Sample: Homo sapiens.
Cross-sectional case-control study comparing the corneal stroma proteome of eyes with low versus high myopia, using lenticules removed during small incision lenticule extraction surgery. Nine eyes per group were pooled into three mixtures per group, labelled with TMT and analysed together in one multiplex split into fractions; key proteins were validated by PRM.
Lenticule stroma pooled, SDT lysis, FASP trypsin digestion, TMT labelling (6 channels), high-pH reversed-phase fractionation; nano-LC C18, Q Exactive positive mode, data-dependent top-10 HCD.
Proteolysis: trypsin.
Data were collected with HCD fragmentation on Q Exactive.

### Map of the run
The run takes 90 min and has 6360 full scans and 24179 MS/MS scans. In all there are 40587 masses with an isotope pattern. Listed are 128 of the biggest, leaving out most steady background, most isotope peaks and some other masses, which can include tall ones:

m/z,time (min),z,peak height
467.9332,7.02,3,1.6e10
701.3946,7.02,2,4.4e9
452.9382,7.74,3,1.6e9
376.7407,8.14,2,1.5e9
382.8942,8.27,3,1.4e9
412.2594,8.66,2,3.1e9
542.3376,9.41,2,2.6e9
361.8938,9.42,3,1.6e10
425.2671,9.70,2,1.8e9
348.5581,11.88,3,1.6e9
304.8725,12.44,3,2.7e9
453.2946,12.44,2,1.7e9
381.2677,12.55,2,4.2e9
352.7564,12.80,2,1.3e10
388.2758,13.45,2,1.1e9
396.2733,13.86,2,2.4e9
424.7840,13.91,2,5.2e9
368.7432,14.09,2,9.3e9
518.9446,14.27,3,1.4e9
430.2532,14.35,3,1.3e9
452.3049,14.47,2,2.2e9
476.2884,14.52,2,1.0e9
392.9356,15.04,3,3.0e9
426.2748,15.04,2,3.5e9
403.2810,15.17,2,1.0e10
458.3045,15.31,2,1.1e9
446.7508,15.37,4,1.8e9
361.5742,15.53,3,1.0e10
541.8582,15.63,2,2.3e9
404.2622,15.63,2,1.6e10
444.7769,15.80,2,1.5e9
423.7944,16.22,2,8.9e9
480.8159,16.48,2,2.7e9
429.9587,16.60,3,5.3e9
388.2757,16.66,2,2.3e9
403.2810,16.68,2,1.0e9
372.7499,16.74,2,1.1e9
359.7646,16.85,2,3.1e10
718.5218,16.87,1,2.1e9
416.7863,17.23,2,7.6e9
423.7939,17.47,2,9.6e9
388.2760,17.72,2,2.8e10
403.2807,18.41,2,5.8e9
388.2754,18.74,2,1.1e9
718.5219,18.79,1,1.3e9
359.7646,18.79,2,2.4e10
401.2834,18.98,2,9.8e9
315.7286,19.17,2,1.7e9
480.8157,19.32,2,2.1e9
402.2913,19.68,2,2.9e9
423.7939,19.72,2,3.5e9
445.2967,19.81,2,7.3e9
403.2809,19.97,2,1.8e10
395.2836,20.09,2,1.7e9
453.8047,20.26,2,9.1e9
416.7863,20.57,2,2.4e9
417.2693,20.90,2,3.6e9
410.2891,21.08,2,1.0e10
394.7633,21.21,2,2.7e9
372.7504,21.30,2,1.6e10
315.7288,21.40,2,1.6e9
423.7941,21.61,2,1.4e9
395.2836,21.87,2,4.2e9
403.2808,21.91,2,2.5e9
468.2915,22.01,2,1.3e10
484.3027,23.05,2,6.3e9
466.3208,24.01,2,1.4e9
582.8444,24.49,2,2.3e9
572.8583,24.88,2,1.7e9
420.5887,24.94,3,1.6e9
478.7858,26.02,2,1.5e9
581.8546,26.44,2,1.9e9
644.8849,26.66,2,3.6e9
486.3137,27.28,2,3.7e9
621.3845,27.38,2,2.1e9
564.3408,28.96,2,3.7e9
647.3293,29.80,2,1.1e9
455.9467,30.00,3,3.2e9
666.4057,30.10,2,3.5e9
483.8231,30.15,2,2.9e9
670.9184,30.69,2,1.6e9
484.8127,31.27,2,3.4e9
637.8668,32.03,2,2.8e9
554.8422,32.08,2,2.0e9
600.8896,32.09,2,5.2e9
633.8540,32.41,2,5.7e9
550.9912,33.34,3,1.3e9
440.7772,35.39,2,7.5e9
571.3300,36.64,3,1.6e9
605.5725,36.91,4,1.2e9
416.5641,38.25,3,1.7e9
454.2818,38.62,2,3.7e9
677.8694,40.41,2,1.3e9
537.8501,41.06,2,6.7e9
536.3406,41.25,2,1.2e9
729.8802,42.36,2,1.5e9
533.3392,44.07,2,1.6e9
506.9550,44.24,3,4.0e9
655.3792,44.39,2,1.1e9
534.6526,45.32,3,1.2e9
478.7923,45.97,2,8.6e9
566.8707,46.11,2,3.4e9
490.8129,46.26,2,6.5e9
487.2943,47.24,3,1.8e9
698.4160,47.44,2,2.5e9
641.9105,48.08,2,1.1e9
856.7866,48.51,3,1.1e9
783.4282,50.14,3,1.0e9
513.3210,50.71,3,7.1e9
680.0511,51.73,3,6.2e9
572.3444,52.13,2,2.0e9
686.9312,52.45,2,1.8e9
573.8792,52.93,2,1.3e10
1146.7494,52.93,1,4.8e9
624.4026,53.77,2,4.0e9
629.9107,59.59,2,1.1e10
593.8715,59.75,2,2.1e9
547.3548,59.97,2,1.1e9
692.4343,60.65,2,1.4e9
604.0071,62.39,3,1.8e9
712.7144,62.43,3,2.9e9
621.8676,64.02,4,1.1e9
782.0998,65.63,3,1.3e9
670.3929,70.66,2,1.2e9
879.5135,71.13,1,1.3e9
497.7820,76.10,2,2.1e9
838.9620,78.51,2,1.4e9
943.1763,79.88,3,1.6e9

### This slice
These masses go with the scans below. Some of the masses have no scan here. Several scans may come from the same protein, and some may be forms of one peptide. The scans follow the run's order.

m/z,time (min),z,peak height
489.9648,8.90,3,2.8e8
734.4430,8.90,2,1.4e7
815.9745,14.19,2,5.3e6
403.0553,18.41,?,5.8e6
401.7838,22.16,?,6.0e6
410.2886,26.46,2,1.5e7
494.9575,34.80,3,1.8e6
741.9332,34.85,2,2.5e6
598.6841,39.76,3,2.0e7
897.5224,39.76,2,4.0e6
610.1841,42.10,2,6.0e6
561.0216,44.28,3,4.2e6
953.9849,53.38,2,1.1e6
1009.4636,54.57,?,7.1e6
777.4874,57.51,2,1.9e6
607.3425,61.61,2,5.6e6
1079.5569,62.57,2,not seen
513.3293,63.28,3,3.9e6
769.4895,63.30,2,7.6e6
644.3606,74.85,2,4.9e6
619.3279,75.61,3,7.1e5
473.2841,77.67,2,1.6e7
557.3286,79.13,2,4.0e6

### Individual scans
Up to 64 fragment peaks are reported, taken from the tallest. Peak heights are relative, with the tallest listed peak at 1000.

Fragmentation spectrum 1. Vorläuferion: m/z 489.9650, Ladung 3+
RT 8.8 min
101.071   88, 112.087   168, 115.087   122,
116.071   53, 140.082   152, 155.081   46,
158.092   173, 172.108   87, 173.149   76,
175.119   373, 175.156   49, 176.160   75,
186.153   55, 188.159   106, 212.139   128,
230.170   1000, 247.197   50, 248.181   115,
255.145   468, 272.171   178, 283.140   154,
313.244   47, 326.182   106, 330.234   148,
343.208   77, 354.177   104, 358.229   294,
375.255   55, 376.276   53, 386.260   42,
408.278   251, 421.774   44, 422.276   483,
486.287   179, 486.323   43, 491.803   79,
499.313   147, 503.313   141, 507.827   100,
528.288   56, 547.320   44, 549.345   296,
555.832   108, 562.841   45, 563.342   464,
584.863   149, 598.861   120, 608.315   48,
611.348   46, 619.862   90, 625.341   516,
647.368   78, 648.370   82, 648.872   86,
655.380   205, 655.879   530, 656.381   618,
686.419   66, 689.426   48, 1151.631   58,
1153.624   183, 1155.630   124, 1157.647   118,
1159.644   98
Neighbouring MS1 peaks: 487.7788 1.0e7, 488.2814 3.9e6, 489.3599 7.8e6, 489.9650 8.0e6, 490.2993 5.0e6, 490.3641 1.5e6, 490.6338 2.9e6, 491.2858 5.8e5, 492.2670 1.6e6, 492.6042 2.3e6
Fragment ions: 175.119 (y1 +R), 272.171 (y2 +P), 343.208 (y3 +A), 172.108 (y3++), 528.288 (y5 +GQ), 625.341 (y6 +P), 491.803 (y7++ +K(+229.16)), 555.832 (y8++ +Q), 358.229 (b1 +(+229.16)-Q), 486.287 (b2 +Q), 422.276 (b3++ +K(+229.16)), 499.313 (b5++ +PG), 563.342 (b6++ +Q), 598.861 (b7++ +A), 158.092 (y1-NH3), 255.145 (y2-NH3), 326.182 (y3-NH3), 608.315 (y6-NH3), 547.320 (y8-NH3++), 330.234 (a1), 283.140 (PGQ internal), 354.177 (PGQA internal), 101.071 (Imm-Q), 112.087 (Imm-R-NH3), 230.170 (cleaved tag)
Top hit: (+229.16)-QQK(+229.16)PGQAPR 99%

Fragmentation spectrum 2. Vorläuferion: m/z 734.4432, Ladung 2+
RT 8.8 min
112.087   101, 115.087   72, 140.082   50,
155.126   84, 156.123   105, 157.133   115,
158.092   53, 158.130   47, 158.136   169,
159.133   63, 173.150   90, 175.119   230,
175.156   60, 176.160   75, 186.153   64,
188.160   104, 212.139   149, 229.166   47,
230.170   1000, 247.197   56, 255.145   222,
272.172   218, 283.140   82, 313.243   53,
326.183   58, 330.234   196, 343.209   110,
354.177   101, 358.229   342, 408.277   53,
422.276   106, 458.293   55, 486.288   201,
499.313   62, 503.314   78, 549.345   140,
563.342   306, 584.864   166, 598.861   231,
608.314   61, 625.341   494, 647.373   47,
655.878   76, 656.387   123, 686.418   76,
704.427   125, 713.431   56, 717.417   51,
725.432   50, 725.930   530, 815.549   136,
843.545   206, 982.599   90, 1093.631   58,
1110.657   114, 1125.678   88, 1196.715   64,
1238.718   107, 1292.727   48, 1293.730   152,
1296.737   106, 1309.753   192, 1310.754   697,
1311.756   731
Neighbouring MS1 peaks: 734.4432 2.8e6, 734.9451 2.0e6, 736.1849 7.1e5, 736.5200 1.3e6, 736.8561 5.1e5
Same neutral mass as scan 1, in a different charge state and at about the same time. The peaks in common include that scan's b2, b5++, b6++, b7++, y1, y2, y3 and y6.
Fragment ions: 175.119 (y1 +R), 272.172 (y2 +P), 343.209 (y3 +A), 625.341 (y6 +PGQ), 982.599 (y7 +K(+229.16)), 1110.657 (y8 +Q), 358.229 (b1 +(+229.16)-Q), 486.288 (b2 +Q), 843.545 (b3 +K(+229.16)), 499.313 (b5++ +PG), 1125.678 (b6 +Q), 563.342 (b6++), 1196.715 (b7 +A), 598.861 (b7++), 158.092 (y1-NH3), 255.145 (y2-NH3), 326.183 (y3-NH3), 608.314 (y6-NH3), 1093.631 (y8-NH3), 330.234 (a1), 458.293 (a2), 815.549 (a3), 725.432 (p-H2O++), 725.930 (p-NH3++), 283.140 (PGQ internal), 354.177 (PGQA internal), 112.087 (Imm-R-NH3), 230.170 (cleaved tag)
Top hit: (+229.16)-QQK(+229.16)PGQAPR 99%

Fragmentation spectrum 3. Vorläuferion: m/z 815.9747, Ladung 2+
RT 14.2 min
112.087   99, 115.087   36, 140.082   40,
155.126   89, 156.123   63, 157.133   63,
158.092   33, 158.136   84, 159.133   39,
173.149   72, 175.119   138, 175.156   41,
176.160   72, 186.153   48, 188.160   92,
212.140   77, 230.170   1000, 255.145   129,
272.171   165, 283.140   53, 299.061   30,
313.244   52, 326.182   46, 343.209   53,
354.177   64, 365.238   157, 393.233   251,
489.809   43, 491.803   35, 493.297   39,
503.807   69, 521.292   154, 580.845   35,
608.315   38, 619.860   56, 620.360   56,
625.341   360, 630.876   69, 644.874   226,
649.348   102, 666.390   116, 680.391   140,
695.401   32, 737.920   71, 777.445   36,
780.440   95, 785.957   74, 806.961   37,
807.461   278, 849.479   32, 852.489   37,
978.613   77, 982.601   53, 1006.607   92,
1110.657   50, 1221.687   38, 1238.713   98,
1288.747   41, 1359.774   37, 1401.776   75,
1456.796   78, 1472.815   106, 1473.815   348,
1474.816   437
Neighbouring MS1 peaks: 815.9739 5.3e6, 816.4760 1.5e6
Relative to scan 1, the neutral mass is about 163.06 Da heavier. The peaks in common include scan 1's y1, y2, y3, y6 and y7++. Moved by the same mass, divided by the ion's charge: scan 1's b1 to 521.292 (b2 here), b2 to 649.348 (b3 here), b5++ to 580.845 (b6++ here), b6++ to 644.874 (b7++ here), b7++ to 680.391 (b8++ here).
Fragment ions: 175.119 (y1 +R), 272.171 (y2 +P), 343.209 (y3 +A), 625.341 (y6 +PGQ), 982.601 (y7 +K(+229.16)), 491.803 (y7++), 1110.657 (y8 +Q), 1238.713 (y9 +Q), 619.860 (y9++), 393.233 (b1 +(+229.16)-Y), 521.292 (b2 +Q), 649.348 (b3 +Q), 1006.607 (b4 +K(+229.16)), 580.845 (b6++ +PG), 1288.747 (b7 +Q), 644.874 (b7++), 1359.774 (b8 +A), 680.391 (b8++), 158.092 (y1-NH3), 255.145 (y2-NH3), 326.182 (y3-NH3), 608.315 (y6-NH3), 1221.687 (y9-NH3), 365.238 (a1), 493.297 (a2), 978.613 (a4), 806.961 (p-H2O++), 807.461 (p-NH3++), 283.140 (PGQ internal), 354.177 (PGQA internal), 112.087 (Imm-R-NH3), 230.170 (cleaved tag), 620.360 (y9++ 13C)
Top hit: (+229.16)-YQQK(+229.16)PGQAPR 99%

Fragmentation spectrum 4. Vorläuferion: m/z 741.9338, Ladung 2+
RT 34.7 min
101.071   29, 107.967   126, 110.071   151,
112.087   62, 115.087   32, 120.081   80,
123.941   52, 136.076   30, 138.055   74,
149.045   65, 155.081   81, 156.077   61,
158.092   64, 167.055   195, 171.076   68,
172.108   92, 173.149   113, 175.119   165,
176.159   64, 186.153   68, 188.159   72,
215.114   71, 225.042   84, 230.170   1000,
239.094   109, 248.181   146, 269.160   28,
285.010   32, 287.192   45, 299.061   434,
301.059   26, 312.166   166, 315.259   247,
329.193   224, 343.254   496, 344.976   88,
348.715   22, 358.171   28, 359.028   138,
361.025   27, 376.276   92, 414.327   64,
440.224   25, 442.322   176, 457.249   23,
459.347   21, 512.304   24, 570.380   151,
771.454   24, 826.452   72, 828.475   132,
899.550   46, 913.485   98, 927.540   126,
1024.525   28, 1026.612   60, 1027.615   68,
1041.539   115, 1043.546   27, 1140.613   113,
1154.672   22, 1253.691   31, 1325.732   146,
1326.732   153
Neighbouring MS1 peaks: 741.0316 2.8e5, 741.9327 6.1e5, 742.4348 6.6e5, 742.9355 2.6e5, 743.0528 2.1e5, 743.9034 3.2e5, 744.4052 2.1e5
Fragment ions: 175.119 (y1 +R), 329.193 (y3 +PG), 457.249 (y4 +Q), 826.452 (y9), 913.485 (y10 +S), 1041.539 (y11 +Q), 1140.613 (y12 +V), 343.254 (b1 +(+229.16)-L), 442.322 (b2 +V), 570.380 (b3 +Q), 771.454 (b6 +SGG), 828.475 (b7 +G), 927.540 (b8 +V), 1026.612 (b9 +V), 1154.672 (b10 +Q), 158.092 (y1-NH3), 215.114 (y2-NH3), 312.166 (y3-NH3), 440.224 (y4-NH3), 1024.525 (y11-NH3), 315.259 (a1), 414.327 (a2), 899.550 (a8), 101.071 (Imm-Q), 112.087 (Imm-R-NH3), 230.170 (cleaved tag), 1027.615 (b9 13C)
Top hit: (+229.16)-LVQSGGGVVQPGR 99%

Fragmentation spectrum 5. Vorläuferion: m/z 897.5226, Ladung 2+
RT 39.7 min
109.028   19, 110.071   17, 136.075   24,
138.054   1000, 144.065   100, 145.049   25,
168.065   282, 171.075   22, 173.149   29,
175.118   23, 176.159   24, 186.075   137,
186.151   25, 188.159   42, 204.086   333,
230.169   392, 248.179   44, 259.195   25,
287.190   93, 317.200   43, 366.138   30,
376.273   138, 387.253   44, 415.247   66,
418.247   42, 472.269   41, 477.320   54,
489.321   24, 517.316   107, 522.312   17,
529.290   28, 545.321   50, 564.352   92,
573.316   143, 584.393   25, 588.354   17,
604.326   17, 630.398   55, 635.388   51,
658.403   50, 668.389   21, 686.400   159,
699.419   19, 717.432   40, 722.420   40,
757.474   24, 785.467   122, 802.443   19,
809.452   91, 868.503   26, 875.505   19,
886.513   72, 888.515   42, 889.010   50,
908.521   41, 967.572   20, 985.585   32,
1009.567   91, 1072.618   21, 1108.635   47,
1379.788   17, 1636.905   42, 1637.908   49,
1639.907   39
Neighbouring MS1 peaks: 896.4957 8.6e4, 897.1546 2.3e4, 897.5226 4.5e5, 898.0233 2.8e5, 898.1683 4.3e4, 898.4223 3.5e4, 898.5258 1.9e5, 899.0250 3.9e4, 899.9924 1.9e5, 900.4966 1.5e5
Fragment ions: 376.273 (y1 +K(+229.16)), 477.320 (y2 +T), 564.352 (y3 +S), 635.388 (y4 +A), 722.420 (y5 +S), 809.452 (y6 +S), 908.521 (y7 +V), 1009.567 (y8 +T), 1108.635 (y9 +V), 1379.788 (y12 +GTL), 287.190 (b1 +(+229.16)-G), 415.247 (b2 +Q), 472.269 (b3 +G), 573.316 (b4 +T), 686.400 (b5 +L), 785.467 (b6 +V), 886.513 (b7 +T), 985.585 (b8 +V), 1072.618 (b9 +S), 668.389 (b5-H2O), 868.503 (b7-H2O), 967.572 (b8-H2O), 259.195 (a1), 387.253 (a2), 545.321 (a4), 658.403 (a5), 757.474 (a6), 888.515 (p-H2O++), 889.010 (p-NH3++), 230.169 (cleaved tag)
Top hit: (+229.16)-GQGTLVTVSSASTK(+229.16) 99%

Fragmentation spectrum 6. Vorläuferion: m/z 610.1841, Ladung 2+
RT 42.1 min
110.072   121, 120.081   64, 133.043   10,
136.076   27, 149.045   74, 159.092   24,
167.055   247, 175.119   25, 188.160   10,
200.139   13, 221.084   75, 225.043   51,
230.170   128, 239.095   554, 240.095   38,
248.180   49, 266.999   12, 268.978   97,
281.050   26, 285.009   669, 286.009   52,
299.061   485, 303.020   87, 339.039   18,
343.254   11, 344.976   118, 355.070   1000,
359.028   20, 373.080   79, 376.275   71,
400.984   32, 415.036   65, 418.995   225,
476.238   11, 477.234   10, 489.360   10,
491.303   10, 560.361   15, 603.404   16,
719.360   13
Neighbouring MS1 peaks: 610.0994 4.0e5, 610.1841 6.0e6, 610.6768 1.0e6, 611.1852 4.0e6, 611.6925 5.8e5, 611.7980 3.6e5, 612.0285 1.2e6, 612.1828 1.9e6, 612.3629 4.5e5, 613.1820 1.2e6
Fragment ions: nothing assigned
Top hit: no reliable match

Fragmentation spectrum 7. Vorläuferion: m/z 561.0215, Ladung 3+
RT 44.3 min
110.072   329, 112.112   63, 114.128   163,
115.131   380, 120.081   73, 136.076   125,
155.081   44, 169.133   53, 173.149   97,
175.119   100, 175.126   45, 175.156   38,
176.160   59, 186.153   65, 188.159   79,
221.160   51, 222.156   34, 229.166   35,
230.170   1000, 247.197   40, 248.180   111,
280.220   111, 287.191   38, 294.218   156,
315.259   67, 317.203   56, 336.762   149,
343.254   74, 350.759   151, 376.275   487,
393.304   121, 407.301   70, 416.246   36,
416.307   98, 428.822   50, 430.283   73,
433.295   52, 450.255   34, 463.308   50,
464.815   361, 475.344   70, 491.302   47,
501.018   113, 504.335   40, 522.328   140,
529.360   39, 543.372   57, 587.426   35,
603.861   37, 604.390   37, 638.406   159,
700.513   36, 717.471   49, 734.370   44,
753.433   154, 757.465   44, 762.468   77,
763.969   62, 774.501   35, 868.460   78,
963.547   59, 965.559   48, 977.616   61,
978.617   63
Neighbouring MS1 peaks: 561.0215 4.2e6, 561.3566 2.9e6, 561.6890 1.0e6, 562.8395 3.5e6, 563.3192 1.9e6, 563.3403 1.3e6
Fragment ions: 376.275 (y1 +K(+229.16)), 475.344 (y2 +V), 638.406 (y3 +Y), 753.433 (y4 +D), 868.460 (y5 +N(+0.98)), 587.426 (b1 +(+229.16)-K(+229.16)), 294.218 (b1++), 700.513 (b2 +L), 350.759 (b2++), 407.301 (b3++ +I), 464.815 (b4++ +N(+0.98)), 522.328 (b5++ +D), 603.861 (b6++ +Y), 136.076 (Imm-Y), 230.170 (cleaved tag)
Top hit: (+229.16)-K(+229.16)LIN(+0.98)DYVK(+229.16) 99%

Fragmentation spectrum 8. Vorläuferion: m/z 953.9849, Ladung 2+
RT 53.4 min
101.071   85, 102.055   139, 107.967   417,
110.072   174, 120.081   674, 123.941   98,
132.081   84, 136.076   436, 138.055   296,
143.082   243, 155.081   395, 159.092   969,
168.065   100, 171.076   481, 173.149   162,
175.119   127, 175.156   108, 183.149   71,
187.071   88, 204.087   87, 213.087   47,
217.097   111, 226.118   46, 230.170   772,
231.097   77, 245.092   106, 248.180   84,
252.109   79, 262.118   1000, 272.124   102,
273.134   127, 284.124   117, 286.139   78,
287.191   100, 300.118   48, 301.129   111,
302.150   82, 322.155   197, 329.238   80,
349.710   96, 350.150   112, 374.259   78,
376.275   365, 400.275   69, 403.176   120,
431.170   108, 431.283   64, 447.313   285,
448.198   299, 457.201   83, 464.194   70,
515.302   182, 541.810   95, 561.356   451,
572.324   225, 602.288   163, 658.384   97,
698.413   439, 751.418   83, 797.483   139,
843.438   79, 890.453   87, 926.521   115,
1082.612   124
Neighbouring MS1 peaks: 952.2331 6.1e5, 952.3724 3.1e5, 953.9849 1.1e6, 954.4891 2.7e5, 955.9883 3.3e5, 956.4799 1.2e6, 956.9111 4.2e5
Fragment ions: 376.275 (y1 +K(+229.16)), 447.313 (y2 +A), 561.356 (y3 +N), 698.413 (y4 +H), 797.483 (y5 +V), 926.521 (y6 +E), 1082.612 (y8 +GV), 541.810 (y8++), 262.118 (b2 +FN), 448.198 (b3 +W), 245.092 (b2-NH3), 431.170 (b3-NH3), 252.109 (HN internal), 272.124 (VDG internal), 273.134 (NW-CO internal), 286.139 (GVE internal), 301.129 (NW internal), 322.155 (WY-CO internal), 350.150 (WY internal), 464.194 (NWY internal), 102.055 (Imm-E), 110.072 (Imm-H), 120.081 (Imm-F), 136.076 (Imm-Y), 159.092 (Imm-W), 230.170 (cleaved tag)
Top hit: FNWYVDGVEVHNAK(+229.16) 99%

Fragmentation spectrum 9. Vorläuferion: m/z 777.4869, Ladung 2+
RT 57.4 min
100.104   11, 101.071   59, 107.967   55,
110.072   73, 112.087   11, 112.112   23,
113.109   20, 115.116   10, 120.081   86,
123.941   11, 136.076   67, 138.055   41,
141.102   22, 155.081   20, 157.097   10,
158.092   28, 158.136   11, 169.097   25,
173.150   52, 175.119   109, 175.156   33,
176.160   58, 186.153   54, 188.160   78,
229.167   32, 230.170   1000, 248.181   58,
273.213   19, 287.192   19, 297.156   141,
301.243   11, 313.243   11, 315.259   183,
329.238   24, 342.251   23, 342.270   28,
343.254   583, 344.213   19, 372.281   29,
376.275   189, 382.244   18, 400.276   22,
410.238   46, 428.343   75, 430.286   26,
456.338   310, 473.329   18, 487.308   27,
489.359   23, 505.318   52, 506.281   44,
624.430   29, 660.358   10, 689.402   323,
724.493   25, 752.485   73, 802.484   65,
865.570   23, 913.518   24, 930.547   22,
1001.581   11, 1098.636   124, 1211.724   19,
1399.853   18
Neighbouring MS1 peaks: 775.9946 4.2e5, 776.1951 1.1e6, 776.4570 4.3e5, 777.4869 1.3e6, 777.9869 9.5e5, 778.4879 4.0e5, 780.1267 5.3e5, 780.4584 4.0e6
Fragment ions: 376.275 (y1 +K(+229.16)), 505.318 (y2 +E), 689.402 (y4 +P(+15.99)A), 802.484 (y5 +L), 930.547 (y6 +Q), 1001.581 (y7 +A), 1098.636 (y8 +P), 1211.724 (y9 +L), 343.254 (b1 +(+229.16)-L), 456.338 (b2 +L), 624.430 (b4 +PA), 752.485 (b5 +Q), 865.570 (b6 +L), 487.308 (y2-H2O), 913.518 (y6-NH3), 315.259 (a1), 428.343 (a2), 724.493 (a5), 141.102 (PA-CO internal), 169.097 (PA internal), 297.156 (PAQ internal), 410.238 (LPAQ internal), 101.071 (Imm-Q), 230.170 (cleaved tag)
Top hit: (+229.16)-LLPAQLP(+15.99)AEK(+229.16) 75% or something unlisted 25%

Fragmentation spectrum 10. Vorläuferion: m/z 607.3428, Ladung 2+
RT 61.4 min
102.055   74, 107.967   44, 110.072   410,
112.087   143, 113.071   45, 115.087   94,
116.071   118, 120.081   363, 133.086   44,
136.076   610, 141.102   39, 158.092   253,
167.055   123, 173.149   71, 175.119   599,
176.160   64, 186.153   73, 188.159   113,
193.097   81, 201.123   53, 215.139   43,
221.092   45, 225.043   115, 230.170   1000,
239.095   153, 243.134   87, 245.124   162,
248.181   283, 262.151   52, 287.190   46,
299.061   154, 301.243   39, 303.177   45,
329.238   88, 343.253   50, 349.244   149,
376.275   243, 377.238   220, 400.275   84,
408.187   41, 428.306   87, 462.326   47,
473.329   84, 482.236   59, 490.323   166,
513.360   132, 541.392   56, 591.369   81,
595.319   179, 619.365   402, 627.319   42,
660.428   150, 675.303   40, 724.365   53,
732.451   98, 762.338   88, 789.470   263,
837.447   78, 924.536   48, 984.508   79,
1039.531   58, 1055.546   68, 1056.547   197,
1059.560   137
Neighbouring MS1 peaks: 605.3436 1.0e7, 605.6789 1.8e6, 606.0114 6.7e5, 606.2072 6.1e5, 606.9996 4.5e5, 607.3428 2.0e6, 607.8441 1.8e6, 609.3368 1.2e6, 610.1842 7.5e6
Fragment ions: 175.119 (y1 +R), 262.151 (y2 +S), 482.236 (y4 +GY), 595.319 (y5 +I), 724.365 (y6 +E), 837.447 (y7 +L), 377.238 (b1 +(+229.16)-F), 490.323 (b2 +L), 619.365 (b3 +E), 732.451 (b4 +I), 789.470 (b5 +G), 158.092 (y1-NH3), 245.124 (y2-NH3), 408.187 (y3-NH3), 349.244 (a1), 462.326 (a2), 591.369 (a3), 193.097 (GY-CO internal), 215.139 (LE-CO internal), 221.092 (GY internal), 243.134 (LE internal), 102.055 (Imm-E), 112.087 (Imm-R-NH3), 120.081 (Imm-F), 136.076 (Imm-Y), 230.170 (cleaved tag)
Top hit: (+229.16)-FLEIGYSR 99%

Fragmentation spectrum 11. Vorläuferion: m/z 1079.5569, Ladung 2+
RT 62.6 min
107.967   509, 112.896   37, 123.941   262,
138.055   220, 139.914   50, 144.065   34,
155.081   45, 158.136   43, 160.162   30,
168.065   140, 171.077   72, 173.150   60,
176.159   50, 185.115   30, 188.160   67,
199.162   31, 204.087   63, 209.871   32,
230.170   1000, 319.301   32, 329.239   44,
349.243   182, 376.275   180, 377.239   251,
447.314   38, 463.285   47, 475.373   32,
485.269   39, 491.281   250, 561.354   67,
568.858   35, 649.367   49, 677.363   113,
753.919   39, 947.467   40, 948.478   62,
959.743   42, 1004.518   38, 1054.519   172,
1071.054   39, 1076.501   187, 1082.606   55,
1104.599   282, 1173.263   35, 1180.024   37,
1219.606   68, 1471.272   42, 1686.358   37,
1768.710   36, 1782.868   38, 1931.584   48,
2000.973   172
Relative to scan 8, the neutral mass is about 251.14 Da heavier. The peaks in common include scan 8's y1, y2 and y3.
Fragment ions: 376.275 (y1 +K(+229.16)), 447.314 (y2 +A), 561.354 (y3 +N), 1104.599 (y8), 377.239 (b1 +(+229.16)-F), 491.281 (b2 +N), 677.363 (b3 +W), 1054.519 (b6 +YVD), 349.243 (a1), 463.285 (a2), 649.367 (a3), 1071.054 (p-NH3++), 230.170 (cleaved tag)
Top hit: (+229.16)-FNWYVDGVEVHNAK(+229.16) plus a sodium ion in place of a proton (+21.982 Da), site not determined 90%

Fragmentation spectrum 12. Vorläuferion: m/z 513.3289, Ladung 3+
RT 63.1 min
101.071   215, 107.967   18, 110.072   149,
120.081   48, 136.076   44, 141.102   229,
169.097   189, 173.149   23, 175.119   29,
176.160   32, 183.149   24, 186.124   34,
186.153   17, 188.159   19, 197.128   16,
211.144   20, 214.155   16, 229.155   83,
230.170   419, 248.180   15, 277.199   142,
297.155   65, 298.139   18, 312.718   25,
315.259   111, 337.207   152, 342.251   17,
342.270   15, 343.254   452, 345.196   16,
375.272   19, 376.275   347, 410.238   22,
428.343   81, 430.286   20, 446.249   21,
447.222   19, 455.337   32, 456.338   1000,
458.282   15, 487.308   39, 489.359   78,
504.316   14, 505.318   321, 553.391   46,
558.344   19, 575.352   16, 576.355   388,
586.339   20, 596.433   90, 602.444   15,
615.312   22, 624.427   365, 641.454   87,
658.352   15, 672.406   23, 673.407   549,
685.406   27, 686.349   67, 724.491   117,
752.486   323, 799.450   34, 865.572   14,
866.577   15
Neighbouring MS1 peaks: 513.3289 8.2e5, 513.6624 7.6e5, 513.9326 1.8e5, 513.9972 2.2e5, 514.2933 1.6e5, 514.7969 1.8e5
Fragment ions: 376.275 (y1 +K(+229.16)), 505.318 (y2 +E), 576.355 (y3 +A), 673.407 (y4 +P), 337.207 (y4++), 343.254 (b1 +(+229.16)-L), 456.338 (b2 +L), 553.391 (b3 +P), 624.427 (b4 +A), 752.486 (b5 +Q), 865.572 (b6 +L), 487.308 (y2-H2O), 558.344 (y3-H2O), 315.259 (a1), 428.343 (a2), 596.433 (a4), 724.491 (a5), 141.102 (PA-CO internal), 169.097 (PA internal), 183.149 (LP-CO internal), 211.144 (LP internal), 297.155 (PAQ internal), 298.139 (PAE internal), 410.238 (LPAQ internal), 101.071 (Imm-Q), 230.170 (cleaved tag), 866.577 (b6 13C)
Top hit: (+229.16)-LLPAQLPAEK(+229.16) 99%

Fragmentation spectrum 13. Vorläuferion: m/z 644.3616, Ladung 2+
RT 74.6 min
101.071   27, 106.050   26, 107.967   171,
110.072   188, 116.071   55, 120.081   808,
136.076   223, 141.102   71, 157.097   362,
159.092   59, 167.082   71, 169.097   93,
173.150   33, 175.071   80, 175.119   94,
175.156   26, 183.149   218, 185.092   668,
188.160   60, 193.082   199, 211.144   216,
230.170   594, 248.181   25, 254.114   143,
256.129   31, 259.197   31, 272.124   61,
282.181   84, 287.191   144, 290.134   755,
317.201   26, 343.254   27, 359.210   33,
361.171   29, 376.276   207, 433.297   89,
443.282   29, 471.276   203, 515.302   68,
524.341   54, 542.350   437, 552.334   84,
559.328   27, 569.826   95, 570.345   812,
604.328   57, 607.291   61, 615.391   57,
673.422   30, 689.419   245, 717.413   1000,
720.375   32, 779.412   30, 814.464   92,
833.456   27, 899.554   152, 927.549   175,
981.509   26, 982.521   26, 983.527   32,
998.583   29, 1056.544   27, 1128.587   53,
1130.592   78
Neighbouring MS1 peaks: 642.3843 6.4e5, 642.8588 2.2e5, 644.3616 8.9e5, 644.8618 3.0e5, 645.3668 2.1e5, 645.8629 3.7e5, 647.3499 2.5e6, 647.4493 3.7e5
Fragment ions: 106.050 (y1 +S), 193.082 (y2 +S), 290.134 (y3 +P), 361.171 (y4 +A), 287.191 (b1 +(+229.16)-G), 471.276 (b3 +PS), 570.345 (b4 +V), 717.413 (b5 +F), 814.464 (b6 +P), 927.549 (b7 +L), 998.583 (b8 +A), 175.071 (y2-H2O), 272.124 (y3-H2O), 983.527 (y10-H2O), 552.334 (b4-H2O), 259.197 (a1), 443.282 (a3), 542.350 (a4), 689.419 (a5), 899.554 (a7), 141.102 (AP-CO internal), 157.097 (PS-CO internal), 167.082 (PS-H2O internal), 169.097 (AP internal), 183.149 (PL-CO internal), 185.092 (PS internal), 211.144 (PL internal), 256.129 (APS internal), 282.181 (PLA internal), 120.081 (Imm-F), 230.170 (cleaved tag)
Top hit: (+229.16)-GPSVFPLAPSS 99%

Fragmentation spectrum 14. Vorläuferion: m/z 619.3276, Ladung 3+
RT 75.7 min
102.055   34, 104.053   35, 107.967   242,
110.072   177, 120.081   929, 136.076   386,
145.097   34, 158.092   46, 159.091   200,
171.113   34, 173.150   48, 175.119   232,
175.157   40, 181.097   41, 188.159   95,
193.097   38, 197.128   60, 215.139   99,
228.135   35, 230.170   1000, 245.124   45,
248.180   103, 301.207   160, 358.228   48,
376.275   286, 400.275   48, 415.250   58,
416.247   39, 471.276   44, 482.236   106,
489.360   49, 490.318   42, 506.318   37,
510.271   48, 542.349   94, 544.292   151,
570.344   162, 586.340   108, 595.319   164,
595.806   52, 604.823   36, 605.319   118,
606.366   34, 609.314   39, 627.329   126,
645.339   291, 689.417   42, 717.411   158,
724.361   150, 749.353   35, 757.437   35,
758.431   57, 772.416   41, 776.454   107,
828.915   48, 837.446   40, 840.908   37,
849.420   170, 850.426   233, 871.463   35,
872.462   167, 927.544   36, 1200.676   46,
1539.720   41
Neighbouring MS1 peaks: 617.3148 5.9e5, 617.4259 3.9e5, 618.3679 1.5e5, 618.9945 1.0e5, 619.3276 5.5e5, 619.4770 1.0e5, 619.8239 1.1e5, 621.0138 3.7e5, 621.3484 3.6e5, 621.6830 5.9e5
Against scan 10, the neutral mass is about 642.29 Da heavier. The peaks in common include scan 10's y1, y4, y5, y6 and y7.
Fragment ions: 175.119 (y1 +R), 482.236 (y4 +GYS), 595.319 (y5 +I), 724.361 (y6 +E), 837.446 (y7 +L), 358.228 (b1 +(+229.16)-Q), 415.250 (b2 +G), 544.292 (b3 +E), 645.339 (b4 +T), 758.431 (b5 +L), 872.462 (b6 +N), 158.092 (y1-NH3), 245.124 (y2-NH3), 627.329 (b4-H2O), 102.055 (Imm-E), 120.081 (Imm-F), 136.076 (Imm-Y), 230.170 (cleaved tag)
Top hit: (+229.16)-QGETLNFLEIGYSR 99%

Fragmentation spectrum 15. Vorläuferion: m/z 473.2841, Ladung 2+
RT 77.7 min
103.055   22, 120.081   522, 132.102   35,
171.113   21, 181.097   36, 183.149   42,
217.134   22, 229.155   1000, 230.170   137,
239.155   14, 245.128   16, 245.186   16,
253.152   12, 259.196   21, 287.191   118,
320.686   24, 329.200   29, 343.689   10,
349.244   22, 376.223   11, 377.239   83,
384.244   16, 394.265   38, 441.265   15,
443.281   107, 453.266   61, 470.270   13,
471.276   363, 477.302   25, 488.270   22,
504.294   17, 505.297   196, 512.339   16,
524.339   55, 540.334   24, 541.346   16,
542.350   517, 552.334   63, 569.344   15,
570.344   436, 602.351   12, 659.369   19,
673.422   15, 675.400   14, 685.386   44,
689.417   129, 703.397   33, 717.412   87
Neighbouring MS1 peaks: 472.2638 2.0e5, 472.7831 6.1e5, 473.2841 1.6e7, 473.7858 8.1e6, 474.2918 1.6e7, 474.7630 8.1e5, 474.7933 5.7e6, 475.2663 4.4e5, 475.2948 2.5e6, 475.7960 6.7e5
Compared with scan 13, this peptide measures about 342.15 Da lighter. Shared peaks include that scan's b1, b3, b4 and b5.
Fragment ions: 132.102 (y1 +L), 229.155 (y2 +P), 376.223 (y3 +F), 659.369 (y6 +PSV), 287.191 (b1 +(+229.16)-G), 384.244 (b2 +P), 471.276 (b3 +S), 570.344 (b4 +V), 717.412 (b5 +F), 453.266 (b3-H2O), 552.334 (b4-H2O), 259.196 (a1), 443.281 (a3), 542.350 (a4), 689.417 (a5), 217.134 (FP-CO internal), 245.128 (FP internal), 120.081 (Imm-F), 230.170 (cleaved tag)
Top hit: (+229.16)-GPSVFPL 98%

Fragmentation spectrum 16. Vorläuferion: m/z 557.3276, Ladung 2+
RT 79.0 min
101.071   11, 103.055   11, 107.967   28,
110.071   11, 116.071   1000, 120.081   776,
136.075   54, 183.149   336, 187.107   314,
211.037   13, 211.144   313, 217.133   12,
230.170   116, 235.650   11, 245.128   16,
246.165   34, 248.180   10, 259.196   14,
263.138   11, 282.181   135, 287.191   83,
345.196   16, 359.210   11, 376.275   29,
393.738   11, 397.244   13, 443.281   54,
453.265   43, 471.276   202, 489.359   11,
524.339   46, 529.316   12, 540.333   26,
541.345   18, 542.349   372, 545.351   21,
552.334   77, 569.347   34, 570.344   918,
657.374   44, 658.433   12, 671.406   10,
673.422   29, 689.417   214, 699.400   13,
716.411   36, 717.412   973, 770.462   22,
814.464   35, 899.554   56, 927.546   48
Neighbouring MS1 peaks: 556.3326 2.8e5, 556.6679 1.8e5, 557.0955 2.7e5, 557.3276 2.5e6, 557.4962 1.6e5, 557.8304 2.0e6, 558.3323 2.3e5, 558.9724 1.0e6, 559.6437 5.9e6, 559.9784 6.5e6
Against scan 15, the neutral mass is about 168.09 Da heavier. The peaks in common include scan 15's b1, b3, b4 and b5. Moved by the same mass: scan 15's y2 to 397.244 (y4 here).
Fragment ions: 116.071 (y1 +P), 187.107 (y2 +A), 397.244 (y4 +PL), 287.191 (b1 +(+229.16)-G), 471.276 (b3 +PS), 570.344 (b4 +V), 717.412 (b5 +F), 814.464 (b6 +P), 927.546 (b7 +L), 282.181 (y3-H2O), 453.265 (b3-H2O), 552.334 (b4-H2O), 699.400 (b5-H2O), 259.196 (a1), 443.281 (a3), 542.349 (a4), 689.417 (a5), 899.554 (a7), 183.149 (PL-CO internal), 211.144 (PL internal), 217.133 (FP-CO internal), 245.128 (FP internal), 120.081 (Imm-F), 230.170 (cleaved tag)
Top hit: (+229.16)-GPSVFPLAP 99%

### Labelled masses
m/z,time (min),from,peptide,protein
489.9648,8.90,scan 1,(+229.16)-QQK(+229.16)PGQAPR,IGKV3-20 (or a close relative)
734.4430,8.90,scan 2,(+229.16)-QQK(+229.16)PGQAPR,IGKV3-20 (or a close relative)
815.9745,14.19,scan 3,(+229.16)-YQQK(+229.16)PGQAPR,IGKV3-20 (or a close relative)
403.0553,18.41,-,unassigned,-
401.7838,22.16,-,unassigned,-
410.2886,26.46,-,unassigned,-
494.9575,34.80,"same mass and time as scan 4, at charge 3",(+229.16)-LVQSGGGVVQPGR,Immunoglobulin gamma-1 heavy chain (P0DOX5)
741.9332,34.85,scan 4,(+229.16)-LVQSGGGVVQPGR,Immunoglobulin gamma-1 heavy chain (P0DOX5)
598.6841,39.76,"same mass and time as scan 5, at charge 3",(+229.16)-GQGTLVTVSSASTK(+229.16),Immunoglobulin gamma-1 heavy chain (P0DOX5)
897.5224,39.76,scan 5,(+229.16)-GQGTLVTVSSASTK(+229.16),Immunoglobulin gamma-1 heavy chain (P0DOX5)
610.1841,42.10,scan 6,unassigned,-
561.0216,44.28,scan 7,(+229.16)-K(+229.16)LIN(+0.98)DYVK(+229.16),SERPINA3
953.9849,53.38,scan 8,FNWYVDGVEVHNAK(+229.16),Immunoglobulin gamma-1 heavy chain (P0DOX5) (or a close relative)
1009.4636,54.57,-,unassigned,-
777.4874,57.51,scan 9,(+229.16)-LLPAQLP(+15.99)AEK(+229.16) (uncertain),"ECM1, if the peptide is right"
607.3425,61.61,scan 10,(+229.16)-FLEIGYSR,ECM1
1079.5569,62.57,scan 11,"(+229.16)-FNWYVDGVEVHNAK(+229.16) plus a sodium ion in place of a proton (+21.982 Da), site not determined",Immunoglobulin gamma-1 heavy chain (P0DOX5) (or a close relative)
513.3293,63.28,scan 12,(+229.16)-LLPAQLPAEK(+229.16),ECM1
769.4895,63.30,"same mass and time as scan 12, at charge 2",(+229.16)-LLPAQLPAEK(+229.16),ECM1
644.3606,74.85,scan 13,(+229.16)-GPSVFPLAPSS,Immunoglobulin gamma-1 heavy chain (P0DOX5) (or a close relative)
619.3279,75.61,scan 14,(+229.16)-QGETLNFLEIGYSR,ECM1
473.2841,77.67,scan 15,(+229.16)-GPSVFPL,Immunoglobulin gamma-1 heavy chain (P0DOX5) (or a close relative)
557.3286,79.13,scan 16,(+229.16)-GPSVFPLAP,Immunoglobulin gamma-1 heavy chain (P0DOX5) (or a close relative)

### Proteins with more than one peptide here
- Scans 1, 2 and 3: 2 peptides of Immunoglobulin kappa variable 3-20 (IGKV3-20, P01619). These scans cover residues 57-66 of its 116 residues. Each could also come from a close relative.
- Scans 4, 5, 8, 11, 13, 15 and 16: 6 peptides of Immunoglobulin gamma-1 heavy chain (P0DOX5). These scans cover residues 4-16, 110-134 and 277-290 of its 449 residues. 4 of the peptides could also come from a close relative.
- Scans 10, 12 and 14: 3 peptides of Extracellular matrix protein 1 (ECM1, Q16610). These scans cover residues 91-100 and 206-219 of its 540 residues. Scan 9 may belong here too.